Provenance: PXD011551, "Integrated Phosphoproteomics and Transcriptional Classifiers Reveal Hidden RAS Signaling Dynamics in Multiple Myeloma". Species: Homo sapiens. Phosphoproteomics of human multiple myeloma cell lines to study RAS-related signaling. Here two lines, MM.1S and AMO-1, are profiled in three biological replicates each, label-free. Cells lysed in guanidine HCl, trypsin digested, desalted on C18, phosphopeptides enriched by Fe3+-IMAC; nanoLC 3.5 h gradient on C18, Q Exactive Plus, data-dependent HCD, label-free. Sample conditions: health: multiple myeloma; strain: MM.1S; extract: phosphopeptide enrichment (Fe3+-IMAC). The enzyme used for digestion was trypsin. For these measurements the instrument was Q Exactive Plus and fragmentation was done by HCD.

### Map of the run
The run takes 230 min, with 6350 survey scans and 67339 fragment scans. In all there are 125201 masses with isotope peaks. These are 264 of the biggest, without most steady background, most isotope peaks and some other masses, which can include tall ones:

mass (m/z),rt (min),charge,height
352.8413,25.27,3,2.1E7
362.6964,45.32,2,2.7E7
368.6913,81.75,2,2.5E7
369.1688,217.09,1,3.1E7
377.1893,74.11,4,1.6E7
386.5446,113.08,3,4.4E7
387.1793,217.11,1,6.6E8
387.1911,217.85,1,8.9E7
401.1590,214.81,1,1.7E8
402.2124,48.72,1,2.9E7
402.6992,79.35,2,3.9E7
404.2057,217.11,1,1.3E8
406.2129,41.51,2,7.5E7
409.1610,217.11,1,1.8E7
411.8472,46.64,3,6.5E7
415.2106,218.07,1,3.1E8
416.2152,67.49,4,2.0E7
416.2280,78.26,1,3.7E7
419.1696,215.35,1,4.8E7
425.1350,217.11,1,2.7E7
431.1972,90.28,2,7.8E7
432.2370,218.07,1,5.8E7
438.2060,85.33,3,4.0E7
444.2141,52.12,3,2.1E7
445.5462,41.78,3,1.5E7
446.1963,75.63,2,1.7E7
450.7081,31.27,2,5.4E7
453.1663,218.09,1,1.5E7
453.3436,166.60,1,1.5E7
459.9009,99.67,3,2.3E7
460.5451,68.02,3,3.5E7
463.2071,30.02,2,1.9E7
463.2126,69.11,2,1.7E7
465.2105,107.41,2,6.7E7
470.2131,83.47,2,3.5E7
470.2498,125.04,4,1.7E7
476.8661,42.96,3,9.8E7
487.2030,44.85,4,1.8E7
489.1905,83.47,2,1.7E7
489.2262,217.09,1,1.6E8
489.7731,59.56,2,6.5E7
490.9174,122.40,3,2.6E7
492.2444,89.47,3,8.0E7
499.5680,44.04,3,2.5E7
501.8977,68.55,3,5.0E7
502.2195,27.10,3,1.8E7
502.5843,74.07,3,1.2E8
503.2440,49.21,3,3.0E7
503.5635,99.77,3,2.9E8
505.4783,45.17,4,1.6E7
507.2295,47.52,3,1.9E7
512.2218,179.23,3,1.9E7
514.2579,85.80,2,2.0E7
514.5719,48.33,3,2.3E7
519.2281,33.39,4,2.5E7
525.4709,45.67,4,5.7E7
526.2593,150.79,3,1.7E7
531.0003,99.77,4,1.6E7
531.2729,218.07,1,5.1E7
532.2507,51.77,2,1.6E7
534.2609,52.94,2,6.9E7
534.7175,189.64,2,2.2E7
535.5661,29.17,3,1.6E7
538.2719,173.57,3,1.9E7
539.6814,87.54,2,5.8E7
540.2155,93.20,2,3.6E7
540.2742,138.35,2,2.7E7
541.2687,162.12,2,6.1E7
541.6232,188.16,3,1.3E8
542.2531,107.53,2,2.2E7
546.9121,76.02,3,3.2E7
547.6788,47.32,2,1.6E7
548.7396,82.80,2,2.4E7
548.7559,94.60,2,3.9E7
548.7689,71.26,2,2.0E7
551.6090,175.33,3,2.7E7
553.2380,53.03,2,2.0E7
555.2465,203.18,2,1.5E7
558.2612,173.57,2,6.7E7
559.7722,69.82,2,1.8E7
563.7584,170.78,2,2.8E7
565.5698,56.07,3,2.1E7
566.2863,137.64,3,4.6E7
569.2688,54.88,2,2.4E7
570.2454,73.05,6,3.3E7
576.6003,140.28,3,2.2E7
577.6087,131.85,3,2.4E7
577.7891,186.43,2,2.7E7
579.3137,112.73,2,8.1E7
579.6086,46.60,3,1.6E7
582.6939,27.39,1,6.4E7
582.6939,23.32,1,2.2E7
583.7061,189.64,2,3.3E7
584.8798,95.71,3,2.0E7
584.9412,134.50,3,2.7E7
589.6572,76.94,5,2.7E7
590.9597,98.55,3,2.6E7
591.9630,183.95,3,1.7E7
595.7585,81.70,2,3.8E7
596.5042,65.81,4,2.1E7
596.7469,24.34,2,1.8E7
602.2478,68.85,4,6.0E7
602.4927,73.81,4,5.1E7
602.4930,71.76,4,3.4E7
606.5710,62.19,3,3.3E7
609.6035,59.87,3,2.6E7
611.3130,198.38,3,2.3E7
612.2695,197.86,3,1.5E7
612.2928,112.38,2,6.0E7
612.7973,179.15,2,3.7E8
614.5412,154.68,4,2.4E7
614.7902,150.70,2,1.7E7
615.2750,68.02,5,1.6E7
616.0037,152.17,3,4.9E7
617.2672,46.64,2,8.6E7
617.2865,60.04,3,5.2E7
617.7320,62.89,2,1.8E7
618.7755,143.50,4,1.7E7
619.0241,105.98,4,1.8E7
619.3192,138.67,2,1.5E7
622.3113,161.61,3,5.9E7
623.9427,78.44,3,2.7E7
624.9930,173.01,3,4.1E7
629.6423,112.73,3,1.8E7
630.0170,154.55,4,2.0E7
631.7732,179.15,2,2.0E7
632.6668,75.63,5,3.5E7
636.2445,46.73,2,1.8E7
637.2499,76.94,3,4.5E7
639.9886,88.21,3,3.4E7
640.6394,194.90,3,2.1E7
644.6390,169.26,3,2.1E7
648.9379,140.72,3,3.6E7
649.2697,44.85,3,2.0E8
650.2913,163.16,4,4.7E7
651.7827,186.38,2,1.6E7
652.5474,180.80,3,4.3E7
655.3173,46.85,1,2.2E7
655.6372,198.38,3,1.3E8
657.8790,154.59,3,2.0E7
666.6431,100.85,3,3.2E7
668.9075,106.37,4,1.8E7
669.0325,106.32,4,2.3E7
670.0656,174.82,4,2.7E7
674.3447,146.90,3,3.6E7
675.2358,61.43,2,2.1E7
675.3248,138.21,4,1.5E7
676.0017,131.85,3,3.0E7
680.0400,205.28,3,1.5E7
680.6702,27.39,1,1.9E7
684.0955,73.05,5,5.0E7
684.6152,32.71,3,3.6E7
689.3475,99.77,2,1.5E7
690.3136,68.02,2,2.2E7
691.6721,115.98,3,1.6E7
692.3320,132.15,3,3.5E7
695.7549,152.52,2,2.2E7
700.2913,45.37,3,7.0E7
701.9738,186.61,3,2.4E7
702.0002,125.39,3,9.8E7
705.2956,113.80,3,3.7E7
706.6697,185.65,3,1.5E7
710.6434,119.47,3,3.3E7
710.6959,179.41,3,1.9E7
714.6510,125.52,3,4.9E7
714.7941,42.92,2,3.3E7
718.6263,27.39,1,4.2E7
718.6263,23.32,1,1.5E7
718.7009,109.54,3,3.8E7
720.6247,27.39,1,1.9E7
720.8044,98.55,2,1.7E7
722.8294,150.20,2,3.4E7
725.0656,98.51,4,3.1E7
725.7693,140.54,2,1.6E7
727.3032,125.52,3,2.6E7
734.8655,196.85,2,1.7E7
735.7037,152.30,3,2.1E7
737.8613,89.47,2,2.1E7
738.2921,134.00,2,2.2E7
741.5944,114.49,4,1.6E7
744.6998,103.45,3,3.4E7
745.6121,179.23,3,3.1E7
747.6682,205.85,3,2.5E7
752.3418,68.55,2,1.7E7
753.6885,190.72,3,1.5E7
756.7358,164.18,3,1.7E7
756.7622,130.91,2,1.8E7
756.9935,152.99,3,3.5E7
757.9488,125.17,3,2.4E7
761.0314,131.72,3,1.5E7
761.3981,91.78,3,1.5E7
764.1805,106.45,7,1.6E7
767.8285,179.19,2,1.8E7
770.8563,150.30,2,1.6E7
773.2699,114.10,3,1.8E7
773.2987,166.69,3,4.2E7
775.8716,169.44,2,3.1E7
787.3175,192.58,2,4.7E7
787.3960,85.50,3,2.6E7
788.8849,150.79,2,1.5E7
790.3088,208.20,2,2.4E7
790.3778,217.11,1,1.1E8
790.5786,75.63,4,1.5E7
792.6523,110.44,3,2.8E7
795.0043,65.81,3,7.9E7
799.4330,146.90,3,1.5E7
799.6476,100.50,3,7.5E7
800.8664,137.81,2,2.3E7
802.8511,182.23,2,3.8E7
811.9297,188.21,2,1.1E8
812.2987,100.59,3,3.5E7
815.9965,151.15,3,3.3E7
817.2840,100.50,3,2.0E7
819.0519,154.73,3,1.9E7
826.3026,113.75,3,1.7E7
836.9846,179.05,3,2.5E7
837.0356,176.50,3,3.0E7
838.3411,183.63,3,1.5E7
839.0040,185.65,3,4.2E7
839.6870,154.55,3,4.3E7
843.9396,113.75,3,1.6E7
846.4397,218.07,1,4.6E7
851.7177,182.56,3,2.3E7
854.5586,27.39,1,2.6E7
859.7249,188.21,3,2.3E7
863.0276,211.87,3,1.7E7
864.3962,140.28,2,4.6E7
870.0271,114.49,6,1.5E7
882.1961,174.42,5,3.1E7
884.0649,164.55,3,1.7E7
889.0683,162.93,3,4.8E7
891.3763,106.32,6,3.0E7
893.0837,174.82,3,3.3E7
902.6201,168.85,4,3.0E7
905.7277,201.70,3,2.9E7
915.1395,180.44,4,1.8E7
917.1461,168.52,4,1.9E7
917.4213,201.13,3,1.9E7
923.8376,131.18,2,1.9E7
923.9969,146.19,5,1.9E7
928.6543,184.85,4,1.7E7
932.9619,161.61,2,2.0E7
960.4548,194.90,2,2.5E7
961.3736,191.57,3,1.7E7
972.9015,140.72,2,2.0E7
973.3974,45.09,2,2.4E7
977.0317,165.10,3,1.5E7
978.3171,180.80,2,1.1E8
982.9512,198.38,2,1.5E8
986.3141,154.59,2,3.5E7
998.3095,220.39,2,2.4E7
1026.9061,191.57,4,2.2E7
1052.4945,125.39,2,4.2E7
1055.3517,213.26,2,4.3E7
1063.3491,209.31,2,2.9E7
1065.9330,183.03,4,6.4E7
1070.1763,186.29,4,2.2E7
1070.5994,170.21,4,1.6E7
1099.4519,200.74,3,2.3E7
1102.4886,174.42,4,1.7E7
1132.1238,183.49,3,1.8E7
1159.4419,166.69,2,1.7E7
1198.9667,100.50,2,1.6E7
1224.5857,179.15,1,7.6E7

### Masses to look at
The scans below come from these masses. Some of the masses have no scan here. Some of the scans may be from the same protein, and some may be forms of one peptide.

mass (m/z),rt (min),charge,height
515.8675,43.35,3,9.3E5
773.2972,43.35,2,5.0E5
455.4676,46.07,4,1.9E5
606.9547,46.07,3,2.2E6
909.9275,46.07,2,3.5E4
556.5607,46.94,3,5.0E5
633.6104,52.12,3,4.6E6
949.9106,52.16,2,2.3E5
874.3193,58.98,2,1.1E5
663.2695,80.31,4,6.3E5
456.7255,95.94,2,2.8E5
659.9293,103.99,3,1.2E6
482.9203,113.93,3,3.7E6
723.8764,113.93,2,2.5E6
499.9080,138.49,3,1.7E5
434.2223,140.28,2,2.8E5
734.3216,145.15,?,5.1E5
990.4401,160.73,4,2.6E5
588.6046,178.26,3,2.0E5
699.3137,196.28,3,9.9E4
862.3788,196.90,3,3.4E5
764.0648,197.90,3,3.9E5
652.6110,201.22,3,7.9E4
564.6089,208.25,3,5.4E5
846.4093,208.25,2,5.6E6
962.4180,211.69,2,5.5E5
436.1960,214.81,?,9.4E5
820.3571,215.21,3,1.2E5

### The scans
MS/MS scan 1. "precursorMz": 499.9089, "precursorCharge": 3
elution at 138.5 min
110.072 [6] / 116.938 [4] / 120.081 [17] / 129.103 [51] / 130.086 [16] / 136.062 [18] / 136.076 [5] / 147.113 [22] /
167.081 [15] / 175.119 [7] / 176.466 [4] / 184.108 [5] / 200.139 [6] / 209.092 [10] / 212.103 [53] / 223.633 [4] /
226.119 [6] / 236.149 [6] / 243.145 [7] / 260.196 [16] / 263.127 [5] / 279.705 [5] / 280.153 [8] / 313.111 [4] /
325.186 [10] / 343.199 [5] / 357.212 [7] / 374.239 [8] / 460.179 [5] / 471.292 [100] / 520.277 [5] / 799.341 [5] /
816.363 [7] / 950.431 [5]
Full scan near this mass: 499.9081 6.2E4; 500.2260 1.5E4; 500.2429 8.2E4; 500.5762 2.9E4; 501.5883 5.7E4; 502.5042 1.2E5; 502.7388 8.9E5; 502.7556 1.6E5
Possible sequences:
* NKFGS(+79.97)ADNIPNLK [99%]
From: Transmembrane and coiled-coil domains protein 1 (TMCC1, O94876)
Ions assigned:
* 120.081 = imm. F
* 129.103 = y1-H2O
* 130.086 = y1-NH3
* 147.113 = y1
* 184.108 = internal PN-CO
* 212.103 = internal PN
* 226.119 = b2-NH3
* 236.149 = y4^2+
* 243.145 = b2
* 260.196 = y2
* 325.186 = internal NIP
* 357.212 = y3-NH3
* 374.239 = y3
* 471.292 = y4
* 816.363 = b8-H3PO4

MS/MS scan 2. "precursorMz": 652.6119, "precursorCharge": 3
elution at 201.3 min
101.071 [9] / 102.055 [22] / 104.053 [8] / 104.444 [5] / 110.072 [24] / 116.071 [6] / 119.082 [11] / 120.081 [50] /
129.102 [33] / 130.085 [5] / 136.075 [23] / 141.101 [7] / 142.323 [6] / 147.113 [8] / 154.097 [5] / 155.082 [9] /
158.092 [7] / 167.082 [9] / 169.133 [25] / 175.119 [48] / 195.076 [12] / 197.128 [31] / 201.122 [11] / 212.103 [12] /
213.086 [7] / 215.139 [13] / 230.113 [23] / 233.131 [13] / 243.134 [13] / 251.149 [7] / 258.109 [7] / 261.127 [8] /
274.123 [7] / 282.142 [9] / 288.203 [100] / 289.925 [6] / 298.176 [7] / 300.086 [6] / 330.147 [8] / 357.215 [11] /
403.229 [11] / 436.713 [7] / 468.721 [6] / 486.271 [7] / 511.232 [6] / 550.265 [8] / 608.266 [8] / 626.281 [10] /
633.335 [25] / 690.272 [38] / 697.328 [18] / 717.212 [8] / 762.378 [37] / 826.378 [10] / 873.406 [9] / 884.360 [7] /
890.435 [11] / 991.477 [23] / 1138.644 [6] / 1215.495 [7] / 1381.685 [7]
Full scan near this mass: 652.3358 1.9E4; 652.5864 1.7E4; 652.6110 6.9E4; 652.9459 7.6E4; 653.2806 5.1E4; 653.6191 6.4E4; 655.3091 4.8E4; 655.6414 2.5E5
Possible sequences:
* M(+15.99)LS(+79.97)SSDAITQEFM(+15.99)DLR [40%]
* M(+15.99)LSSSDAIT(+79.97)QEFM(+15.99)DLR [30%]
* M(+15.99)LSS(+79.97)SDAITQEFM(+15.99)DLR [15%]
* M(+15.99)LSSS(+79.97)DAITQEFM(+15.99)DLR [15%]
From: Microtubule-actin cross-linking factor 1, isoforms 1/2/3/4/5 (MACF1, Q9UPN3)
Ions assigned (best match):
* 101.071 = imm. Q
* 102.055 = imm. E
* 104.053 = imm. M
* 120.081 = imm. F
* 158.092 = y1-NH3
* 175.119 = y1
* 197.128 = b2-CH4SO
* 233.131 = a2
* 261.127 = b2
* 288.203 = y2
* 330.147 = b3-H3PO4
* 403.229 = y3
* 468.721 = y7-H2O^2+
* 550.265 = y4
* 633.335 = y5-CH4SO
* 690.272 = b7-H3PO4
* 697.328 = y5
* 717.212 = b6
* 762.378 = y6-CH4SO
* 826.378 = y6
* 890.435 = y7-CH4SO

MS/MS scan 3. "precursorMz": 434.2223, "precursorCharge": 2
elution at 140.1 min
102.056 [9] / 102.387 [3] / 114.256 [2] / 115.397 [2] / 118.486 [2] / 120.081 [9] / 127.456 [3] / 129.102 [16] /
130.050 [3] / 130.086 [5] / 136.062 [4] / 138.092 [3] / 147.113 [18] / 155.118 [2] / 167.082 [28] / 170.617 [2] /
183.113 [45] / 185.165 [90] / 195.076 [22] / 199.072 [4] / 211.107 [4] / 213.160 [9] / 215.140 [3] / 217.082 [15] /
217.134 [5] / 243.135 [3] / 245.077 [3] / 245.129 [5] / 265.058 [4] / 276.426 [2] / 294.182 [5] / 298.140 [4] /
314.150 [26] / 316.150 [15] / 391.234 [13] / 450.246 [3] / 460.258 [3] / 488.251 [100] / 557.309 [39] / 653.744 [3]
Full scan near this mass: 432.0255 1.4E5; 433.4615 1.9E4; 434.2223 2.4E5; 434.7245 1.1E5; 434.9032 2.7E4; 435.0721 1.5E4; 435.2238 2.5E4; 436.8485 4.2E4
Possible sequences:
* VIPS(+79.97)PFK [99%]
From: Serine hydroxymethyltransferase, mitochondrial (SHMT2, P34897)
Ions assigned:
* 120.081 = imm. F
* 129.102 = y1-H2O
* 130.086 = y1-NH3
* 147.113 = y1
* 185.165 = a2
* 213.160 = b2
* 294.182 = y2
* 391.234 = y3
* 460.258 = y4-H3PO4
* 557.309 = y5-H3PO4

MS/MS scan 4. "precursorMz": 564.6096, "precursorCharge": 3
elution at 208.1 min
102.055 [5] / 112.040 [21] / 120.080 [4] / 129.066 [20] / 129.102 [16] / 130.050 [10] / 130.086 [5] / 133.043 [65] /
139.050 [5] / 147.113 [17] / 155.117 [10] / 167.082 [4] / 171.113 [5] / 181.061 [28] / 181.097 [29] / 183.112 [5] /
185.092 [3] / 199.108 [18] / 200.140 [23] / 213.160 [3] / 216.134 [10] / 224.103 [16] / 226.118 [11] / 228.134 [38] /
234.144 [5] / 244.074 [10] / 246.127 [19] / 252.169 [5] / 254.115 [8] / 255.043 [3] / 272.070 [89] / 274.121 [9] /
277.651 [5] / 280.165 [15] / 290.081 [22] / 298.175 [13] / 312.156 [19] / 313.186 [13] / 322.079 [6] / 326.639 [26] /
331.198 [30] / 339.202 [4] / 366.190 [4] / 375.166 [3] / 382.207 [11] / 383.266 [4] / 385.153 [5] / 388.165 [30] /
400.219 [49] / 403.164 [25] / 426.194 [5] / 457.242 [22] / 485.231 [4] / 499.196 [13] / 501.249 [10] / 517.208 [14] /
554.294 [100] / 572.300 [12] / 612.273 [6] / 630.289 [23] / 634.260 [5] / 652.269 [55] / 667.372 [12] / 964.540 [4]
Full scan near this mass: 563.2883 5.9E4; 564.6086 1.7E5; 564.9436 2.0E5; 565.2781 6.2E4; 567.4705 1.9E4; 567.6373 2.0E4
Possible sequences:
* (+42.01)-SC(+57.02)INLPTVLPGS(+79.97)PSK [99%]
From: Thymidine kinase, cytosolic (TK1, P04183)
Ions assigned:
* 102.055 = a1
* 129.102 = y1-H2O
* 130.050 = b1
* 130.086 = y1-NH3
* 133.043 = imm. C(cam)
* 147.113 = y1
* 167.082 = internal PS-H2O
* 171.113 = internal PT-CO
* 181.097 = internal PT-H2O
* 185.092 = internal PS
* 199.108 = internal PT
* 200.140 = internal IN-CO
* 213.160 = internal VL
* 216.134 = y2-H2O
* 228.134 = internal IN
* 234.144 = y2
* 246.127 = internal C(+57.02)I-CO
* 272.070 = b2-H2O
* 274.121 = internal C(+57.02)I
* 277.651 = y6-H3PO4^2+
* 280.165 = internal PTV-H2O
* 290.081 = b2
* 298.175 = internal PTV
* 313.186 = y3-H2O
* 322.079 = internal PGS(+79.97)
* 326.639 = y6^2+
* 331.198 = y3
* 375.166 = a3
* 385.153 = b3-H2O
* 388.165 = internal C(+57.02)IN
* 400.219 = y4-H3PO4
* 403.164 = b3
* 457.242 = y5-H3PO4
* 499.196 = b4-H2O
* 501.249 = internal C(+57.02)INL
* 517.208 = b4
* 554.294 = y6-H3PO4
* 630.289 = b5
* 634.260 = y6-H2O
* 652.269 = y6
* 667.372 = y7-H3PO4
* 964.540 = y10-H3PO4

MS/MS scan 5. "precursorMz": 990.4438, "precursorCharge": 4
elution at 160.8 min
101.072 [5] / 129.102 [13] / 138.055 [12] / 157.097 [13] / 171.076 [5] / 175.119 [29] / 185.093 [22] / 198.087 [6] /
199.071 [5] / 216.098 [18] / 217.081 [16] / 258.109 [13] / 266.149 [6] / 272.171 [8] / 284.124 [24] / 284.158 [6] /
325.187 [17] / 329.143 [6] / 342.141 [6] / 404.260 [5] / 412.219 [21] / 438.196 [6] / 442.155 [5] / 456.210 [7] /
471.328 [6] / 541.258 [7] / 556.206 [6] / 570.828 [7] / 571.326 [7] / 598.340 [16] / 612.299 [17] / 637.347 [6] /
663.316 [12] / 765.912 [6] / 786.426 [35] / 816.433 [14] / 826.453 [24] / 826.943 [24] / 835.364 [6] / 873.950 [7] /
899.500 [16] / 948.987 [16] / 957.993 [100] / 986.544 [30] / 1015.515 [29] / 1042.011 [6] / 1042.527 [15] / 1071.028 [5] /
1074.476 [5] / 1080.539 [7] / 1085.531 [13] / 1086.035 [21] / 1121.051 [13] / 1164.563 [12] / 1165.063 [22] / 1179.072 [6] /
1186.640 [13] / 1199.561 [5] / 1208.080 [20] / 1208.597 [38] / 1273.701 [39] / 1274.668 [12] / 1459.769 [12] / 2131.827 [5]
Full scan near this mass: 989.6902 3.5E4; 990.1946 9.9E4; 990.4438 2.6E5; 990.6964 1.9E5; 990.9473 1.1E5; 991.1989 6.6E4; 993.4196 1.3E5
Possible sequences:
* SPVQEASSATDTDTNS(+79.97)QEDPADTASVSSLSLSTGHTKR via the M+1 peak [25%]
* SPVQEASS(+79.97)ATDTDTNSQEDPADTASVSSLSLSTGHTKR via the M+1 peak [25%]
* SPVQEAS(+79.97)SATDTDTNSQEDPADTASVSSLSLSTGHTKR via the M+1 peak [15%]
* SPVQEASSAT(+79.97)DTDTNSQEDPADTASVSSLSLSTGHTKR via the M+1 peak [10%]
From: Protein FAM91A1 (FAM91A1, Q658Y4), if the peptide is right
Ions assigned (best match):
* 101.072 = imm. Q
* 157.097 = a2
* 175.119 = y1
* 185.093 = b2
* 198.087 = internal TN-H2O
* 199.071 = internal TD-H2O
* 216.098 = internal TN
* 217.081 = internal TD
* 258.109 = internal QE
* 266.149 = b3-H2O
* 284.124 = internal DPA
* 284.158 = b3
* 325.187 = internal PVQ
* 329.143 = internal QEA
* 404.260 = y3
* 412.219 = b4
* 456.210 = internal PADTA
* 541.258 = b5
* 598.340 = y5
* 612.299 = b6
* 637.347 = y12^2+
* 765.912 = y15^2+
* 786.426 = y7
* 816.433 = y16^2+
* 873.950 = y17^2+
* 899.500 = y8
* 948.987 = y19-H2O^2+
* 957.993 = y19^2+
* 986.544 = y9
* 1015.515 = y20^2+
* 1071.028 = y21-H2O^2+
* 1186.640 = y11
* 1273.701 = y12
* 1459.769 = y14

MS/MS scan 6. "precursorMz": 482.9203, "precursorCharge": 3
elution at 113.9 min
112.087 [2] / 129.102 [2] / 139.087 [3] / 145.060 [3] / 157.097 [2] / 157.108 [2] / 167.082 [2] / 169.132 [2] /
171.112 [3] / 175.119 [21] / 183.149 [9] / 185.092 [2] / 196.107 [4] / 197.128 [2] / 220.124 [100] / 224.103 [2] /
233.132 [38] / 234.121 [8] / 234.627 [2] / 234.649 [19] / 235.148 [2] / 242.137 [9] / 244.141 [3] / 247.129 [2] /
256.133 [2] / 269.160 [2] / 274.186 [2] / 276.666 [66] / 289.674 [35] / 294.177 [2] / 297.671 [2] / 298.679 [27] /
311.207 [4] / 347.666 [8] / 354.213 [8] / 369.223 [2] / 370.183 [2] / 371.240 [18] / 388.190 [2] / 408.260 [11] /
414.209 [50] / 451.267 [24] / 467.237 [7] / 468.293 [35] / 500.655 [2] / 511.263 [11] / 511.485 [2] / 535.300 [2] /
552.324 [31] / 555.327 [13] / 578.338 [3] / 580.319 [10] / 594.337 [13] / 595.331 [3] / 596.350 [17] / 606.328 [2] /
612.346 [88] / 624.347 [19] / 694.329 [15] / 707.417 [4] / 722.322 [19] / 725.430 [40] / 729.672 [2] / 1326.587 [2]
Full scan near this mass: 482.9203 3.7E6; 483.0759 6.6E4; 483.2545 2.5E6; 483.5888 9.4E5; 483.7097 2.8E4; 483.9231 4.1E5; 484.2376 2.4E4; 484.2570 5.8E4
Possible sequences:
* RSTS(+79.97)PIIGSPPVR [75%]
* RST(+79.97)SPIIGSPPVR [20%]
From: Isoform 4 of Protein PAT1 homolog 1 (PATL1, Q86TB9-4) (or a close relative)
Ions assigned (best match):
* 112.087 = imm. R-NH3
* 145.060 = internal GS
* 157.097 = internal SP-CO
* 157.108 = y1-H2O
* 167.082 = internal SP-H2O
* 169.132 = internal PV-CO
* 171.112 = internal IG
* 175.119 = y1
* 185.092 = internal SP
* 197.128 = internal PV
* 234.649 = y4^2+
* 244.141 = b2
* 256.133 = b5-H3PO4^2+
* 269.160 = y5-H2O^2+
* 274.186 = y2
* 297.671 = y6-H2O^2+
* 354.213 = y3-NH3
* 369.223 = b7-H3PO4^2+
* 371.240 = y3
* 414.209 = b4-H3PO4
* 451.267 = y4-NH3
* 468.293 = y4
* 511.263 = b5-H3PO4
* 555.327 = y5
* 594.337 = y6-H2O
* 612.346 = y6
* 624.347 = b6-H3PO4
* 694.329 = a6
* 707.417 = y7-H2O
* 722.322 = b6
* 725.430 = y7

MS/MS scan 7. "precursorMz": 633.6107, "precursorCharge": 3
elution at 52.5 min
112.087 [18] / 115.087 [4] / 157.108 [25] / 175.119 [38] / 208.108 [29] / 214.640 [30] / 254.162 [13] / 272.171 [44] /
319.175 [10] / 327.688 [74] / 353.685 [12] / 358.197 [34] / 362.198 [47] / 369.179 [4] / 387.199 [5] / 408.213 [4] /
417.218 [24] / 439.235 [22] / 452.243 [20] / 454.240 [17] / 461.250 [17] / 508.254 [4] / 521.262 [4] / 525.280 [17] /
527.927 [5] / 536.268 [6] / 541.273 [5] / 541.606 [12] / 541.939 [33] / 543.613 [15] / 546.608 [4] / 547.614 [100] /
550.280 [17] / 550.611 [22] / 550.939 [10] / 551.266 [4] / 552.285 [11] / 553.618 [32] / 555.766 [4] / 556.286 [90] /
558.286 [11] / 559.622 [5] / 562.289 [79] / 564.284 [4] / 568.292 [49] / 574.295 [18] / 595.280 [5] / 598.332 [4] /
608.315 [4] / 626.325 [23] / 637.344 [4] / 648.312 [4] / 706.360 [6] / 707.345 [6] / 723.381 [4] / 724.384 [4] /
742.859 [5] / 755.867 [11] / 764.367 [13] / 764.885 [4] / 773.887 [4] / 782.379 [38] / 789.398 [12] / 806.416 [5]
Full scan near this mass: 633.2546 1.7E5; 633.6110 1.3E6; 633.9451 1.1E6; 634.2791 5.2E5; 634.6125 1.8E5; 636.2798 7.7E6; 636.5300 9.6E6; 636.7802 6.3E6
Possible sequences:
* RPAEATSS(+79.97)PTS(+79.97)PERPR [80%]
* RPAEATS(+79.97)SPTS(+79.97)PERPR [15%]
From: Multiple myeloma tumor-associated protein 2 (MMTAG2, Q9BU76)
Ions assigned (best match):
* 112.087 = imm. R-NH3
* 157.108 = y1-H2O
* 175.119 = y1
* 214.640 = y3^2+
* 254.162 = b2
* 272.171 = y2
* 319.175 = y5-NH3^2+
* 327.688 = y5^2+
* 362.198 = y6-H3PO4^2+
* 369.179 = internal PAEA
* 454.240 = b4
* 461.250 = y8-H3PO4^2+
* 508.254 = b5-NH3
* 525.280 = b5
* 598.332 = a6
* 608.315 = b6-H2O
* 626.325 = b6
* 637.344 = y5-NH3
* 782.379 = b8-H3PO4

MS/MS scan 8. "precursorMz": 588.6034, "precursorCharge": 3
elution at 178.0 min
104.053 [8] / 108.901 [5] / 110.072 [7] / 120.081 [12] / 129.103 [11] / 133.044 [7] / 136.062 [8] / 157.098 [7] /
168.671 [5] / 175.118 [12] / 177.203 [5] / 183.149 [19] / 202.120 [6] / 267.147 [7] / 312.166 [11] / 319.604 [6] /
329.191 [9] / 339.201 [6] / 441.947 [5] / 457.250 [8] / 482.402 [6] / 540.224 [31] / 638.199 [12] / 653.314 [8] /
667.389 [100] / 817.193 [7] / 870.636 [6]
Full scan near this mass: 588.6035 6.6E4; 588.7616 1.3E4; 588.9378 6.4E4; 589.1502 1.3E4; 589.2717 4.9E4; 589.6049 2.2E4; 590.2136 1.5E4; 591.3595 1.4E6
Possible sequences:
* MS(+79.97)PNQLC(+57.02)SVPLQPGR [90%]
From: Isoform 4 of Protein PAT1 homolog 1 (PATL1, Q86TB9-4)
Ions assigned:
* 104.053 = imm. M
* 133.044 = imm. C(cam)
* 175.118 = y1
* 312.166 = y3-NH3
* 329.191 = y3
* 339.201 = internal PLQ
* 457.250 = y4
* 540.224 = b5-H3PO4
* 638.199 = b5
* 667.389 = y6

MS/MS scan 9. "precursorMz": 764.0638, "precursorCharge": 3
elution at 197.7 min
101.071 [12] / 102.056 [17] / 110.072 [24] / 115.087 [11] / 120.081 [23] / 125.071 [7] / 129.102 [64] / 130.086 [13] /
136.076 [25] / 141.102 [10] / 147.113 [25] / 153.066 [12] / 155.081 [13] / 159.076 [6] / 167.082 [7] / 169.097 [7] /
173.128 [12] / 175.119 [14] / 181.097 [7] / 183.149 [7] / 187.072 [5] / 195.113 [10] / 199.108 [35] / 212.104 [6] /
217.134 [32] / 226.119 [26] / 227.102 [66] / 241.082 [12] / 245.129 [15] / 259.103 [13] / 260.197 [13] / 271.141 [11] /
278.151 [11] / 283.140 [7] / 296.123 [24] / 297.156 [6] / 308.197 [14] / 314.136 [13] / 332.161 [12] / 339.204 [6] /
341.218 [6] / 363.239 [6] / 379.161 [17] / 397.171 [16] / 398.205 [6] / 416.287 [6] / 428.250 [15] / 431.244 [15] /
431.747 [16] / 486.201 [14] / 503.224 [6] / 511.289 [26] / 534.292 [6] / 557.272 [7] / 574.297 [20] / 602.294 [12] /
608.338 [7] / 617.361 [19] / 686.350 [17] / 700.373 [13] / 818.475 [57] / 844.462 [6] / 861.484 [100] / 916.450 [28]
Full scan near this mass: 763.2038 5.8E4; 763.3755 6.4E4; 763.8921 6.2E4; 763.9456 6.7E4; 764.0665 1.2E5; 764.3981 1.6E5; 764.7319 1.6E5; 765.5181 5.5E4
Possible sequences:
* DKAIT(+79.97)PPLPESTVPFSNGVLK [90%]
From: A-kinase anchor protein 1, mitochondrial (AKAP1, Q92667)
Ions assigned:
* 102.056 = imm. E
* 120.081 = imm. F
* 129.102 = y1-H2O
* 130.086 = y1-NH3
* 147.113 = y1
* 195.113 = internal PP
* 217.134 = internal PF-CO
* 226.119 = b2-H2O
* 227.102 = b2-NH3
* 245.129 = internal PF
* 259.103 = internal SNG
* 260.197 = y2
* 271.141 = internal NGV
* 296.123 = internal PES-H2O
* 297.156 = b3-H2O
* 308.197 = internal PPL
* 314.136 = internal PES
* 332.161 = internal PFS
* 416.287 = y4
* 428.250 = b4
* 431.244 = y8^2+
* 431.747 = y8^2+ M+1
* 503.224 = internal PFSNG
* 511.289 = b5-H3PO4
* 534.292 = internal PPLPE
* 602.294 = internal PFSNGV
* 608.338 = b6-H3PO4
* 617.361 = y6
* 818.475 = b8-H3PO4
* 844.462 = y8-NH3
* 861.484 = y8
* 916.450 = b8

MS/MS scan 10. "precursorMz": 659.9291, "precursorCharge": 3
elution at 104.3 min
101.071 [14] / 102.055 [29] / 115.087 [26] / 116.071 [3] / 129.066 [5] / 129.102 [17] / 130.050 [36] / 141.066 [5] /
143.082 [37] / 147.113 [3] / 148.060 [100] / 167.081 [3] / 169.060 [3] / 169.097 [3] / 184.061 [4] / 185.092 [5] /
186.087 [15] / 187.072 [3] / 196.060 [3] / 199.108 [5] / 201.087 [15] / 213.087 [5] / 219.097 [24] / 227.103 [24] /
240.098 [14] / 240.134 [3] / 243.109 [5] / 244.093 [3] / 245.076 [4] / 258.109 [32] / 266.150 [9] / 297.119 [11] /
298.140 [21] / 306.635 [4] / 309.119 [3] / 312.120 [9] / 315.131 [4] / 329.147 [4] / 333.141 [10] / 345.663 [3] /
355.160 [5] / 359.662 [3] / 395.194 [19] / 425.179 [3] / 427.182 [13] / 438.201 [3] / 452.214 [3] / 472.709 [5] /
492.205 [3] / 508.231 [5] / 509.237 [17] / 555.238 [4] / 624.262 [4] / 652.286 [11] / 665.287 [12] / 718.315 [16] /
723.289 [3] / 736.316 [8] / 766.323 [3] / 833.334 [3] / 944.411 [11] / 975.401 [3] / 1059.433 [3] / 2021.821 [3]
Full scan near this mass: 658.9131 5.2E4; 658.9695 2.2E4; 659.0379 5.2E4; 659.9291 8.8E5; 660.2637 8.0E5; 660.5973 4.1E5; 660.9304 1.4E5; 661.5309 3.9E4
Possible sequences:
* AADPPAENSS(+79.97)APEAEQGGAE [80%]
* AADPPAENS(+79.97)SAPEAEQGGAE [10%]
From: Y-box-binding protein 1 (YBX1, P67809)
Ions assigned (best match):
* 101.071 = imm. Q
* 102.055 = imm. E
* 115.087 = a2
* 129.066 = internal GA
* 130.050 = y1-H2O
* 143.082 = b2
* 148.060 = y1
* 169.097 = internal PA
* 185.092 = internal DP-CO
* 186.087 = internal QG
* 187.072 = internal AD
* 199.108 = internal PE-CO
* 201.087 = y2-H2O
* 213.087 = internal DP
* 219.097 = y2
* 227.103 = internal PE
* 240.098 = b3-H2O
* 243.109 = internal QGG
* 244.093 = internal EN
* 258.109 = b3
* 266.150 = internal PPA
* 298.140 = internal PAE
* 315.131 = y4-H2O
* 329.147 = internal AEQ
* 333.141 = y4
* 355.160 = b4
* 395.194 = internal PPAE
* 427.182 = internal PEAE
* 452.214 = b5
* 509.237 = internal PPAEN
* 555.238 = internal PEAEQ

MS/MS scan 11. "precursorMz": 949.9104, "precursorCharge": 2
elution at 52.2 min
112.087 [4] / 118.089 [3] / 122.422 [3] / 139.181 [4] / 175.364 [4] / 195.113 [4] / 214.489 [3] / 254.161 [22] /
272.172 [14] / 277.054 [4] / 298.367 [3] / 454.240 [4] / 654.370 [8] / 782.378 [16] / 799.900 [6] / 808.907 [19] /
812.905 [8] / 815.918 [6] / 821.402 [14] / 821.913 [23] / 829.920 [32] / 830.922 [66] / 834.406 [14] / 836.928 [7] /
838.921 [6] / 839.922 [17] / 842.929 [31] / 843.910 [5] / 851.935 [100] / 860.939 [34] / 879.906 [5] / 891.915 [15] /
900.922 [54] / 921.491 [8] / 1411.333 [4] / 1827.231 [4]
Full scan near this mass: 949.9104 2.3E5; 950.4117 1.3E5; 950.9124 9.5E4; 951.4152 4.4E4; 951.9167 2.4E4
Possible sequences:
* RPAEATSS(+79.97)PTS(+79.97)PERPR [60%]
* RPAEATSS(+79.97)PT(+79.97)SPERPR [10%]
* RPAEATS(+79.97)SPTS(+79.97)PERPR [10%]
* RPAEAT(+79.97)SSPTS(+79.97)PERPR [5%]
From: Multiple myeloma tumor-associated protein 2 (MMTAG2, Q9BU76)
Ions assigned (best match):
* 112.087 = imm. R-NH3
* 254.161 = b2
* 272.172 = y2
* 454.240 = b4
* 654.370 = y5
* 782.378 = b8-H3PO4
* 900.922 = precursor-H3PO4^2+
* 921.491 = y8-H3PO4

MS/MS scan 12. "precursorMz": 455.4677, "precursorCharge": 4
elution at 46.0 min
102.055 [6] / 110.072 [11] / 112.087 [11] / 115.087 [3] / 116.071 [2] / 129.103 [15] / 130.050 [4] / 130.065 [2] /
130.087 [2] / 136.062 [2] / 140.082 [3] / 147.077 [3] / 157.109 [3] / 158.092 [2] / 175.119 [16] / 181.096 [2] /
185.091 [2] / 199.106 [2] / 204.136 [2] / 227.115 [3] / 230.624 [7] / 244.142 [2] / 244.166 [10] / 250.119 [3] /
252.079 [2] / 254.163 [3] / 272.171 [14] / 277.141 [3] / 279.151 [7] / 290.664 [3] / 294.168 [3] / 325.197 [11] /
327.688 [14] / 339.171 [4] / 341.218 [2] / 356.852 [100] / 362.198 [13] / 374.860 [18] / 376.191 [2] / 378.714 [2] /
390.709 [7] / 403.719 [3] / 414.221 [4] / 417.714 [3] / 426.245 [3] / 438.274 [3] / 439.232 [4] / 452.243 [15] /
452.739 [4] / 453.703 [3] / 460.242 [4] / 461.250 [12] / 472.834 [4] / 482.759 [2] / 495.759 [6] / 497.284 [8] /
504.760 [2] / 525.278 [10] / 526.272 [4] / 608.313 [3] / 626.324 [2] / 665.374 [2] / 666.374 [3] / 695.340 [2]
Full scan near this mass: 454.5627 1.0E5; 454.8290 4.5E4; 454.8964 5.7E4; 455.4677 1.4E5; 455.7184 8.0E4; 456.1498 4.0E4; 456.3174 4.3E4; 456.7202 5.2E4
Possible sequences:
* RPAEATSSPTS(+79.97)PERPR [95%]
From: Multiple myeloma tumor-associated protein 2 (MMTAG2, Q9BU76)
Ions assigned:
* 102.055 = imm. E
* 112.087 = imm. R-NH3
* 157.109 = y1-H2O
* 158.092 = y1-NH3
* 175.119 = y1
* 254.163 = b2
* 272.171 = y2
* 325.197 = b3
* 327.688 = y5^2+
* 362.198 = y6-H3PO4^2+
* 461.250 = y8-H3PO4^2+
* 497.284 = a5
* 504.760 = y9-H3PO4^2+
* 525.278 = b5
* 608.313 = b6-H2O
* 626.324 = b6
* 695.340 = b7-H2O

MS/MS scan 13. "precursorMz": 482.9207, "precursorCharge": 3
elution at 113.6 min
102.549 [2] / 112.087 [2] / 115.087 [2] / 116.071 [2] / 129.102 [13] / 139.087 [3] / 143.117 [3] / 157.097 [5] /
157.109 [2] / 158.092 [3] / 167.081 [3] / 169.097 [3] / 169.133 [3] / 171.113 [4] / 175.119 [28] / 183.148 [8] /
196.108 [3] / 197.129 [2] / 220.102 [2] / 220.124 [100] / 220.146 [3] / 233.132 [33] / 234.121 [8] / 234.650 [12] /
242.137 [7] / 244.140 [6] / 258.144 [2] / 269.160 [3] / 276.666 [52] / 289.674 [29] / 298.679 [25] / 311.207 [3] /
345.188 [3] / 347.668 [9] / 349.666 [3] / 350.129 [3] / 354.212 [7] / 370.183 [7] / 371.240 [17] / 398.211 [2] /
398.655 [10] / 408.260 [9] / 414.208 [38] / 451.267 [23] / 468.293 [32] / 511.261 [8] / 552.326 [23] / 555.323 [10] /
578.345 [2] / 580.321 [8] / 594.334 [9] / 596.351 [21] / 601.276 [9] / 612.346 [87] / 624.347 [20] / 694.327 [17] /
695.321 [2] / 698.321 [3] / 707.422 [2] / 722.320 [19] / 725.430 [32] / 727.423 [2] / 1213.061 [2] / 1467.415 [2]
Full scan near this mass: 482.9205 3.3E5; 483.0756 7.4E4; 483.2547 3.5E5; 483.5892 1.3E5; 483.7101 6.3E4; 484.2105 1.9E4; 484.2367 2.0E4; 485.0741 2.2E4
Possible sequences:
* RSTS(+79.97)PIIGSPPVR [98%]
From: Isoform 4 of Protein PAT1 homolog 1 (PATL1, Q86TB9-4) (or a close relative)
Ions assigned:
* 112.087 = imm. R-NH3
* 143.117 = internal IG-CO
* 157.109 = y1-H2O
* 158.092 = y1-NH3
* 169.133 = internal PV-CO
* 171.113 = internal IG
* 175.119 = y1
* 197.129 = internal PV
* 234.650 = y4^2+
* 244.140 = b2
* 258.144 = internal IGS
* 269.160 = y5-H2O^2+
* 345.188 = b3
* 354.212 = y3-NH3
* 371.240 = y3
* 414.208 = b4-H3PO4
* 451.267 = y4-NH3
* 468.293 = y4
* 511.261 = b5-H3PO4
* 555.323 = y5
* 594.334 = y6-H2O
* 612.346 = y6
* 624.347 = b6-H3PO4
* 694.327 = a6
* 707.422 = y7-H2O
* 722.320 = b6
* 725.430 = y7

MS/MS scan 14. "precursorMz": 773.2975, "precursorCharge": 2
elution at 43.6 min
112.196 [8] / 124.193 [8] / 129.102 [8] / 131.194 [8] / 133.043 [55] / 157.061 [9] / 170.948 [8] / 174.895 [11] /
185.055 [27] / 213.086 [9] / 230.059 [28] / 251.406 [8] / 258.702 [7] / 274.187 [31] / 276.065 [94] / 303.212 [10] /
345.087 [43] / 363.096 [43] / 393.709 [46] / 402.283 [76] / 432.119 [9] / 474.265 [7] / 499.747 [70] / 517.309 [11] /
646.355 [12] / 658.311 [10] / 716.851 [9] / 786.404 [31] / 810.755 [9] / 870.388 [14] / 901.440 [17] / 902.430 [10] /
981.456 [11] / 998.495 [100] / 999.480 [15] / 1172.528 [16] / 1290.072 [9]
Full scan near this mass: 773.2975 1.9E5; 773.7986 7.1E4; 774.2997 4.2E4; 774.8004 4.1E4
Possible sequences:
* C(+57.02)DSSPDS(+79.97)AEDVRK [99%]
From: Alpha-2-HS-glycoprotein (AHSG, P12763, Bos taurus), a common contaminant
Ions assigned:
* 129.102 = y1-H2O
* 133.043 = a1
* 213.086 = internal PD
* 276.065 = b2
* 303.212 = y2
* 345.087 = b3-H2O
* 363.096 = b3
* 393.709 = y7-H3PO4^2+
* 402.283 = y3
* 432.119 = b4-H2O
* 499.747 = y9-H3PO4^2+
* 517.309 = y4
* 646.355 = y5
* 786.404 = y7-H3PO4
* 901.440 = y8-H3PO4
* 998.495 = y9-H3PO4

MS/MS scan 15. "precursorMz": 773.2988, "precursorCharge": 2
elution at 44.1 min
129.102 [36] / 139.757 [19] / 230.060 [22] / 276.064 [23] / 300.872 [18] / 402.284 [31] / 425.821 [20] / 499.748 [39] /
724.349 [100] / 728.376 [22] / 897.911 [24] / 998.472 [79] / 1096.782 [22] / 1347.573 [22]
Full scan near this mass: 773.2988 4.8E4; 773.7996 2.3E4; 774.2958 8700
Possible sequences:
* C(+57.02)DSSPDS(+79.97)AEDVRK [80%]
From: Alpha-2-HS-glycoprotein (AHSG, P12763, Bos taurus), a common contaminant, if the peptide is right
Ions assigned:
* 129.102 = y1-H2O
* 276.064 = b2
* 402.284 = y3
* 499.748 = y9-H3PO4^2+
* 998.472 = y9-H3PO4

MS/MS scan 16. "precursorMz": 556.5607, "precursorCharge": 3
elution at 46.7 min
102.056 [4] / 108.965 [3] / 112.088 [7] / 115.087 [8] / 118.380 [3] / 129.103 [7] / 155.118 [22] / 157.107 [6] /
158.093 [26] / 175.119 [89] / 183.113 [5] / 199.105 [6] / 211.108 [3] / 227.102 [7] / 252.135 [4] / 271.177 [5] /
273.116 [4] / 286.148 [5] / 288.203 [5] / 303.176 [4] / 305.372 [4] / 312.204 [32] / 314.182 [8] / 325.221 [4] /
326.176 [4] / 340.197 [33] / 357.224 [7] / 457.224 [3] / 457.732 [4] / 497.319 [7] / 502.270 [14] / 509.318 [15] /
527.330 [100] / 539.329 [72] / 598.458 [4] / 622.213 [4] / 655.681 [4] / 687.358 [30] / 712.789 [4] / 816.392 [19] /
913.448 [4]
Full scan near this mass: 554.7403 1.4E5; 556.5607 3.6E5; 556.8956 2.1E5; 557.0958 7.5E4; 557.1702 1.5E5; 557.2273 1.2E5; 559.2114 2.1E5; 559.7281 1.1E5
Possible sequences:
* NEGSES(+79.97)APEGQAQQR [70%]
* NEGS(+79.97)ESAPEGQAQQR [30%]
From: Y-box-binding protein 1 (YBX1, P67809)
Ions assigned (best match):
* 102.056 = imm. E
* 112.088 = imm. R-NH3
* 157.107 = y1-H2O
* 158.093 = y1-NH3
* 175.119 = y1
* 273.116 = a3
* 286.148 = y2-NH3
* 303.176 = y2
* 457.224 = y8^2+
* 502.270 = y4
* 687.358 = y6
* 712.789 = y13^2+
* 816.392 = y7
* 913.448 = y8

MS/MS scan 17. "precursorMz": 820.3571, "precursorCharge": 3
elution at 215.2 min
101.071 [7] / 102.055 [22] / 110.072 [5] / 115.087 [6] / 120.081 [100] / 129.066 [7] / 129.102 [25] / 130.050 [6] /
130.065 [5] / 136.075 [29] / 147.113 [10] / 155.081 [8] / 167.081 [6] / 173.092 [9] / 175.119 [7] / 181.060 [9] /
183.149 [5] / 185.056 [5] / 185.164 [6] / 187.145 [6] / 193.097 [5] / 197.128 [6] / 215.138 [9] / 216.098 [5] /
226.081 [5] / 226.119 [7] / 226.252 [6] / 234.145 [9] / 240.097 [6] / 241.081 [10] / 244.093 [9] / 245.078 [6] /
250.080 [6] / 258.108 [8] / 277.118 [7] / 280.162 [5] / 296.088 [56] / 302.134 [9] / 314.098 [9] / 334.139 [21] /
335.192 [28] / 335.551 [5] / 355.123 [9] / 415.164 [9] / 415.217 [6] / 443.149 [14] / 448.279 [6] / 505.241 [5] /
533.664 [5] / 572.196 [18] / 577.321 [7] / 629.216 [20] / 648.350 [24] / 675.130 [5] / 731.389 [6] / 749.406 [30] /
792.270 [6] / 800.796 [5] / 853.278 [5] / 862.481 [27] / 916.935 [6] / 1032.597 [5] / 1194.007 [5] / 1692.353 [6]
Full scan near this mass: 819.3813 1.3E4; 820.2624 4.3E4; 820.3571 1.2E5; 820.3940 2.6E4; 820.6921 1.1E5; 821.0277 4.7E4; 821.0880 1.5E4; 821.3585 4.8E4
Possible sequences:
* (+42.01)-SS(+79.97)DFEGYEQDFAVLTAEITSK [45%]
* (+42.01)-SSDFEGY(+79.97)EQDFAVLTAEITSK [35%]
* (+42.01)-S(+79.97)SDFEGYEQDFAVLTAEITSK [15%]
From: Vesicle transport through interaction with t-SNAREs homolog 1A (VTI1A, Q96AJ9)
Ions assigned (best match):
* 101.071 = imm. Q
* 102.055 = a1
* 120.081 = imm. F
* 129.102 = y1-H2O
* 130.050 = b1
* 136.075 = imm. Y
* 147.113 = y1
* 155.081 = internal TA-H2O
* 173.092 = internal TA
* 187.145 = internal LT-CO
* 197.128 = internal LT-H2O
* 215.138 = internal LT
* 216.098 = internal QD-CO
* 234.145 = y2
* 240.097 = internal EQ-H2O
* 244.093 = internal QD
* 258.108 = internal EQ
* 277.118 = internal FE
* 280.162 = y5-H2O^2+
* 302.134 = internal TAE
* 314.098 = b3-H3PO4
* 334.139 = internal FEG
* 335.192 = y3
* 415.217 = internal LTAE
* 448.279 = y4
* 577.321 = y5
* 648.350 = y6
* 731.389 = y7-H2O
* 749.406 = y7
* 862.481 = y8
* 1032.597 = y10

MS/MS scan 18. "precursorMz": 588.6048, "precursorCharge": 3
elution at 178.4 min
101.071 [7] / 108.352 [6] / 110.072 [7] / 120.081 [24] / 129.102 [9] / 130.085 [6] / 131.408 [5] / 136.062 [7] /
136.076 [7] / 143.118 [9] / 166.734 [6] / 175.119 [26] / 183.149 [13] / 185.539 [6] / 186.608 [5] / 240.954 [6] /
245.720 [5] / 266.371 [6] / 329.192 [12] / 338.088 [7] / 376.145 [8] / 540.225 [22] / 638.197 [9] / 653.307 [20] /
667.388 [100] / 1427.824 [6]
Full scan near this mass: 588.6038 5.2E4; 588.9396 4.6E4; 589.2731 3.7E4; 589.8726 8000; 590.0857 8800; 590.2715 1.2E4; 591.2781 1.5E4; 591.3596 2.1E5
The same precursor as scan 8 and at about the same time. The peaks in common include that scan's b5, y1, y3 and y6.
Possible sequences:
* MS(+79.97)PNQLC(+57.02)SVPLQPGR [90%]
From: Isoform 4 of Protein PAT1 homolog 1 (PATL1, Q86TB9-4)
Ions assigned:
* 101.071 = imm. Q
* 175.119 = y1
* 329.192 = y3
* 540.225 = b5-H3PO4
* 638.197 = b5
* 653.307 = b6-H3PO4
* 667.388 = y6

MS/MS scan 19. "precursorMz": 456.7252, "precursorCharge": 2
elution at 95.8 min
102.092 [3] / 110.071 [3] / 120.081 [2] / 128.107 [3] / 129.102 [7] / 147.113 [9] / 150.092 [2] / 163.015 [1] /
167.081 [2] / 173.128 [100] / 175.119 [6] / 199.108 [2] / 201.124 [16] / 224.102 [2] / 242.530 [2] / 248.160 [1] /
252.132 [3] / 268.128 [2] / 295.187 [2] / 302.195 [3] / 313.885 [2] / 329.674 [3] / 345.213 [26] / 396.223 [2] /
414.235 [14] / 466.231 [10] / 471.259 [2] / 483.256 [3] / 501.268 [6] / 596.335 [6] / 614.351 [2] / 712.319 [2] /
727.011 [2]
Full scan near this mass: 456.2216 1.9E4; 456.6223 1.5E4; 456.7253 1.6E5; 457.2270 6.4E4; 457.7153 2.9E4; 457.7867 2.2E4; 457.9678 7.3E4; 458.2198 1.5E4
Possible sequences:
* SLLSS(+79.97)PTK [95%]
From: A-kinase anchor protein 1, mitochondrial (AKAP1, Q92667)
Ions assigned:
* 129.102 = y1-H2O
* 147.113 = y1
* 173.128 = a2
* 199.108 = internal PT
* 201.124 = b2
* 248.160 = y2
* 345.213 = y3
* 414.235 = y4-H3PO4
* 501.268 = y5-H3PO4
* 614.351 = y6-H3PO4
* 712.319 = y6

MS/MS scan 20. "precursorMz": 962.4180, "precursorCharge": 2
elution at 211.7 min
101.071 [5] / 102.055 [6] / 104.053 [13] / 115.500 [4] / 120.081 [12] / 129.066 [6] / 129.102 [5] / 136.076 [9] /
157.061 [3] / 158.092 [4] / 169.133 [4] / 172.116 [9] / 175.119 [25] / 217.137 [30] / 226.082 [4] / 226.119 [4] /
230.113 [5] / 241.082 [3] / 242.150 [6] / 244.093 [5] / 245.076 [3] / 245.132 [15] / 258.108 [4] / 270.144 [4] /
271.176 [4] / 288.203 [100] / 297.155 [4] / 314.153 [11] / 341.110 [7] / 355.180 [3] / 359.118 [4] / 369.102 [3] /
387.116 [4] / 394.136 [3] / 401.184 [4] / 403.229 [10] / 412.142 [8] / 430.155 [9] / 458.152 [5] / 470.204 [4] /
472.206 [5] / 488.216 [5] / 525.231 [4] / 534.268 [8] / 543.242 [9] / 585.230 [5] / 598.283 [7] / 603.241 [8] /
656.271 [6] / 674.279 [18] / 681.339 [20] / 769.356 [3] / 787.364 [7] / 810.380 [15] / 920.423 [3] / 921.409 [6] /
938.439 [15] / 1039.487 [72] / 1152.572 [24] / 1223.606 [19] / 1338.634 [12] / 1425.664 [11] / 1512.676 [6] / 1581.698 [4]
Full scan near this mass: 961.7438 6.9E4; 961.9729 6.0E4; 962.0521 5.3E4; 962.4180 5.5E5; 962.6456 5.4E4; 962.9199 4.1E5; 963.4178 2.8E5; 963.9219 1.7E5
Possible sequences:
* MLS(+79.97)SSDAITQEFMDLR [90%]
* MLSS(+79.97)SDAITQEFMDLR [10%]
From: Microtubule-actin cross-linking factor 1, isoforms 1/2/3/4/5 (MACF1, Q9UPN3)
Ions assigned (best match):
* 101.071 = imm. Q
* 102.055 = imm. E
* 104.053 = imm. M
* 120.081 = imm. F
* 158.092 = y1-NH3
* 175.119 = y1
* 217.137 = a2
* 230.113 = internal TQ
* 245.132 = b2
* 258.108 = internal QE
* 271.176 = y2-NH3
* 288.203 = y2
* 314.153 = b3-H3PO4
* 401.184 = b4-H3PO4
* 403.229 = y3
* 488.216 = b5-H3PO4
* 534.268 = y4
* 603.241 = b6-H3PO4
* 674.279 = b7-H3PO4
* 681.339 = y5
* 787.364 = b8-H3PO4
* 810.380 = y6
* 920.423 = y7-H2O
* 921.409 = y7-NH3
* 938.439 = y7
* 1039.487 = y8
* 1152.572 = y9
* 1223.606 = y10
* 1338.634 = y11
* 1425.664 = y12

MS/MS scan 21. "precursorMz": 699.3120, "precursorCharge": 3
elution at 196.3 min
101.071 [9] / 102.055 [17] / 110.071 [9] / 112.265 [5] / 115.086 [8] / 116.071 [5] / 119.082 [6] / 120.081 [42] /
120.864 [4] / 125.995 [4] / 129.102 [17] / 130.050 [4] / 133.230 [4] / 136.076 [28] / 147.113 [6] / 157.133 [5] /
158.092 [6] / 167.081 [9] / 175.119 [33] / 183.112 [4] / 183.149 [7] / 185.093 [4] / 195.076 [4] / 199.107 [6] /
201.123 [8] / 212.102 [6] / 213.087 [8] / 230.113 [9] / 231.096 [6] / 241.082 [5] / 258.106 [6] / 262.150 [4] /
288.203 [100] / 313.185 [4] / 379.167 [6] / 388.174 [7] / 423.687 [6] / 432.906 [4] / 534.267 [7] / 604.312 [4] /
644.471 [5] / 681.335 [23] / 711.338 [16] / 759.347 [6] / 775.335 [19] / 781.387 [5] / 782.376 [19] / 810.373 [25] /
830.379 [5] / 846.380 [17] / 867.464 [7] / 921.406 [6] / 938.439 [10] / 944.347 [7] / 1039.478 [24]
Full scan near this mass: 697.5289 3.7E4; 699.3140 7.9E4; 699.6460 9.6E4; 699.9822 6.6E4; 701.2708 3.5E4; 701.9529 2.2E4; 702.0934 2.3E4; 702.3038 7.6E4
Possible sequences:
* RM(+15.99)LSSS(+79.97)DAITQEFMDLR [35%]
* RM(+15.99)LS(+79.97)SSDAITQEFMDLR [35%]
* RM(+15.99)LSS(+79.97)SDAITQEFMDLR [30%]
From: Microtubule-actin cross-linking factor 1, isoforms 1/2/3/4/5 (MACF1, Q9UPN3)
Ions assigned (best match):
* 101.071 = imm. Q
* 102.055 = imm. E
* 120.081 = imm. F
* 158.092 = y1-NH3
* 175.119 = y1
* 183.112 = internal LS-H2O
* 201.123 = internal LS
* 212.102 = internal TQ-H2O
* 230.113 = internal TQ
* 258.106 = internal QE
* 288.203 = y2
* 388.174 = b7-H3PO4^2+
* 423.687 = b8-H3PO4^2+
* 534.267 = y4
* 681.335 = y5
* 775.335 = b7-H3PO4
* 810.373 = y6
* 846.380 = b8-H3PO4
* 921.406 = y7-NH3
* 938.439 = y7
* 944.347 = b8
* 1039.478 = y8

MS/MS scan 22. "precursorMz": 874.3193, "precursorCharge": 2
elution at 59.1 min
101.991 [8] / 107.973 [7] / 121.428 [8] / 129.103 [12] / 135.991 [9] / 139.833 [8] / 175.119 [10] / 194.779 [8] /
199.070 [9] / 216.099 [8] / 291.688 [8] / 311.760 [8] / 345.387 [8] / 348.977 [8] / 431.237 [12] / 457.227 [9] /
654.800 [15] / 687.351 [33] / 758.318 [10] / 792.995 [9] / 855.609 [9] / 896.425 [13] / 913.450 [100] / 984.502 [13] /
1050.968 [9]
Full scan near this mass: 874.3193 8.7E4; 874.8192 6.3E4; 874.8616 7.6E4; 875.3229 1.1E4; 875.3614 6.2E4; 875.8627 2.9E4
Possible sequences:
* NEGS(+79.97)ES(+79.97)APEGQAQQR [90%]
From: Y-box-binding protein 1 (YBX1, P67809)
Ions assigned:
* 175.119 = y1
* 216.099 = a2
* 431.237 = y3
* 457.227 = y8^2+
* 687.351 = y6
* 896.425 = y8-NH3
* 913.450 = y8

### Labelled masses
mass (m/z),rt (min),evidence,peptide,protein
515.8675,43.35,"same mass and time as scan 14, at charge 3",C(+57.02)DSSPDS(+79.97)AEDVRK,"AHSG of Bos taurus, a contaminant"
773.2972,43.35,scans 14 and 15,C(+57.02)DSSPDS(+79.97)AEDVRK,"AHSG of Bos taurus, a contaminant"
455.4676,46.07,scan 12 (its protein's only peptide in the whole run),RPAEATSSPTS(+79.97)PERPR,MMTAG2 (rests on one peptide)
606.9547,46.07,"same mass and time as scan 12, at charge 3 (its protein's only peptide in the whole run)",RPAEATSSPTS(+79.97)PERPR,MMTAG2 (rests on one peptide)
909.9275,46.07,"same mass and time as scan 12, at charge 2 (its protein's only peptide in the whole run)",RPAEATSSPTS(+79.97)PERPR,MMTAG2 (rests on one peptide)
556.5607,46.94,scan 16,NEGSES(+79.97)APEGQAQQR (site uncertain),YBX1
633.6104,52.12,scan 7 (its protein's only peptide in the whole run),RPAEATSS(+79.97)PTS(+79.97)PERPR (site uncertain),MMTAG2 (rests on one peptide)
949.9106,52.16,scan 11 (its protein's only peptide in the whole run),RPAEATSS(+79.97)PTS(+79.97)PERPR (site uncertain),MMTAG2 (rests on one peptide)
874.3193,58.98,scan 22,NEGS(+79.97)ES(+79.97)APEGQAQQR,YBX1
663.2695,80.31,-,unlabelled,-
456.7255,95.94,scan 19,SLLSS(+79.97)PTK,AKAP1
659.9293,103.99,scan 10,AADPPAENSS(+79.97)APEAEQGGAE (site uncertain),YBX1
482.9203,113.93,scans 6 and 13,RSTS(+79.97)PIIGSPPVR,PATL1 (or a close relative)
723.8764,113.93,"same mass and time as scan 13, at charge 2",RSTS(+79.97)PIIGSPPVR,PATL1 (or a close relative)
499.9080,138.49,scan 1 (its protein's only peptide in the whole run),NKFGS(+79.97)ADNIPNLK,TMCC1 (rests on one peptide)
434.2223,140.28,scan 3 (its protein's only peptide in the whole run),VIPS(+79.97)PFK,SHMT2 (rests on one peptide)
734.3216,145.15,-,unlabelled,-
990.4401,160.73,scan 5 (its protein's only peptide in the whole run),SPVQEASSATDTDTNS(+79.97)QEDPADTASVSSLSLSTGHTKR via the M+1 peak (only a guess),"FAM91A1, if the peptide is right (rests on one peptide)"
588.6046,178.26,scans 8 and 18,MS(+79.97)PNQLC(+57.02)SVPLQPGR,PATL1
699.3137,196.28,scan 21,RM(+15.99)LSSS(+79.97)DAITQEFMDLR (site uncertain),MACF1
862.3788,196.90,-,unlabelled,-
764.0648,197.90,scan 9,DKAIT(+79.97)PPLPESTVPFSNGVLK,AKAP1
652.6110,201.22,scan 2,M(+15.99)LS(+79.97)SSDAITQEFM(+15.99)DLR (site uncertain),MACF1
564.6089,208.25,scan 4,(+42.01)-SC(+57.02)INLPTVLPGS(+79.97)PSK,TK1
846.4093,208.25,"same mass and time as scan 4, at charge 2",(+42.01)-SC(+57.02)INLPTVLPGS(+79.97)PSK,TK1
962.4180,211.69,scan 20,MLS(+79.97)SSDAITQEFMDLR (site uncertain),MACF1
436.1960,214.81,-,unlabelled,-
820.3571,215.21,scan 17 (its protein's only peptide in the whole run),(+42.01)-SS(+79.97)DFEGYEQDFAVLTAEITSK (site uncertain),VTI1A (rests on one peptide)

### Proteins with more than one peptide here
- Scans 2, 20 and 21: 2 peptides of Microtubule-actin cross-linking factor 1, isoforms 1/2/3/4/5 (MACF1, Q9UPN3). These scans cover residues 1373-1389 of its 7388 residues.
- Scans 6, 8, 13 and 18: 2 peptides of Isoform 4 of Protein PAT1 homolog 1 (PATL1, Q86TB9-4). These scans cover residues 176-188 and 232-246 of its 703 residues. 1 of the peptides could also come from a close relative.
- Scans 9 and 19: 2 peptides of A-kinase anchor protein 1, mitochondrial (AKAP1, Q92667). These scans cover residues 441-448 and 529-549 of its 903 residues.
- Scans 10, 16 and 22: 2 peptides of Y-box-binding protein 1 (YBX1, P67809). These scans cover residues 171-185 and 305-324 of its 324 residues.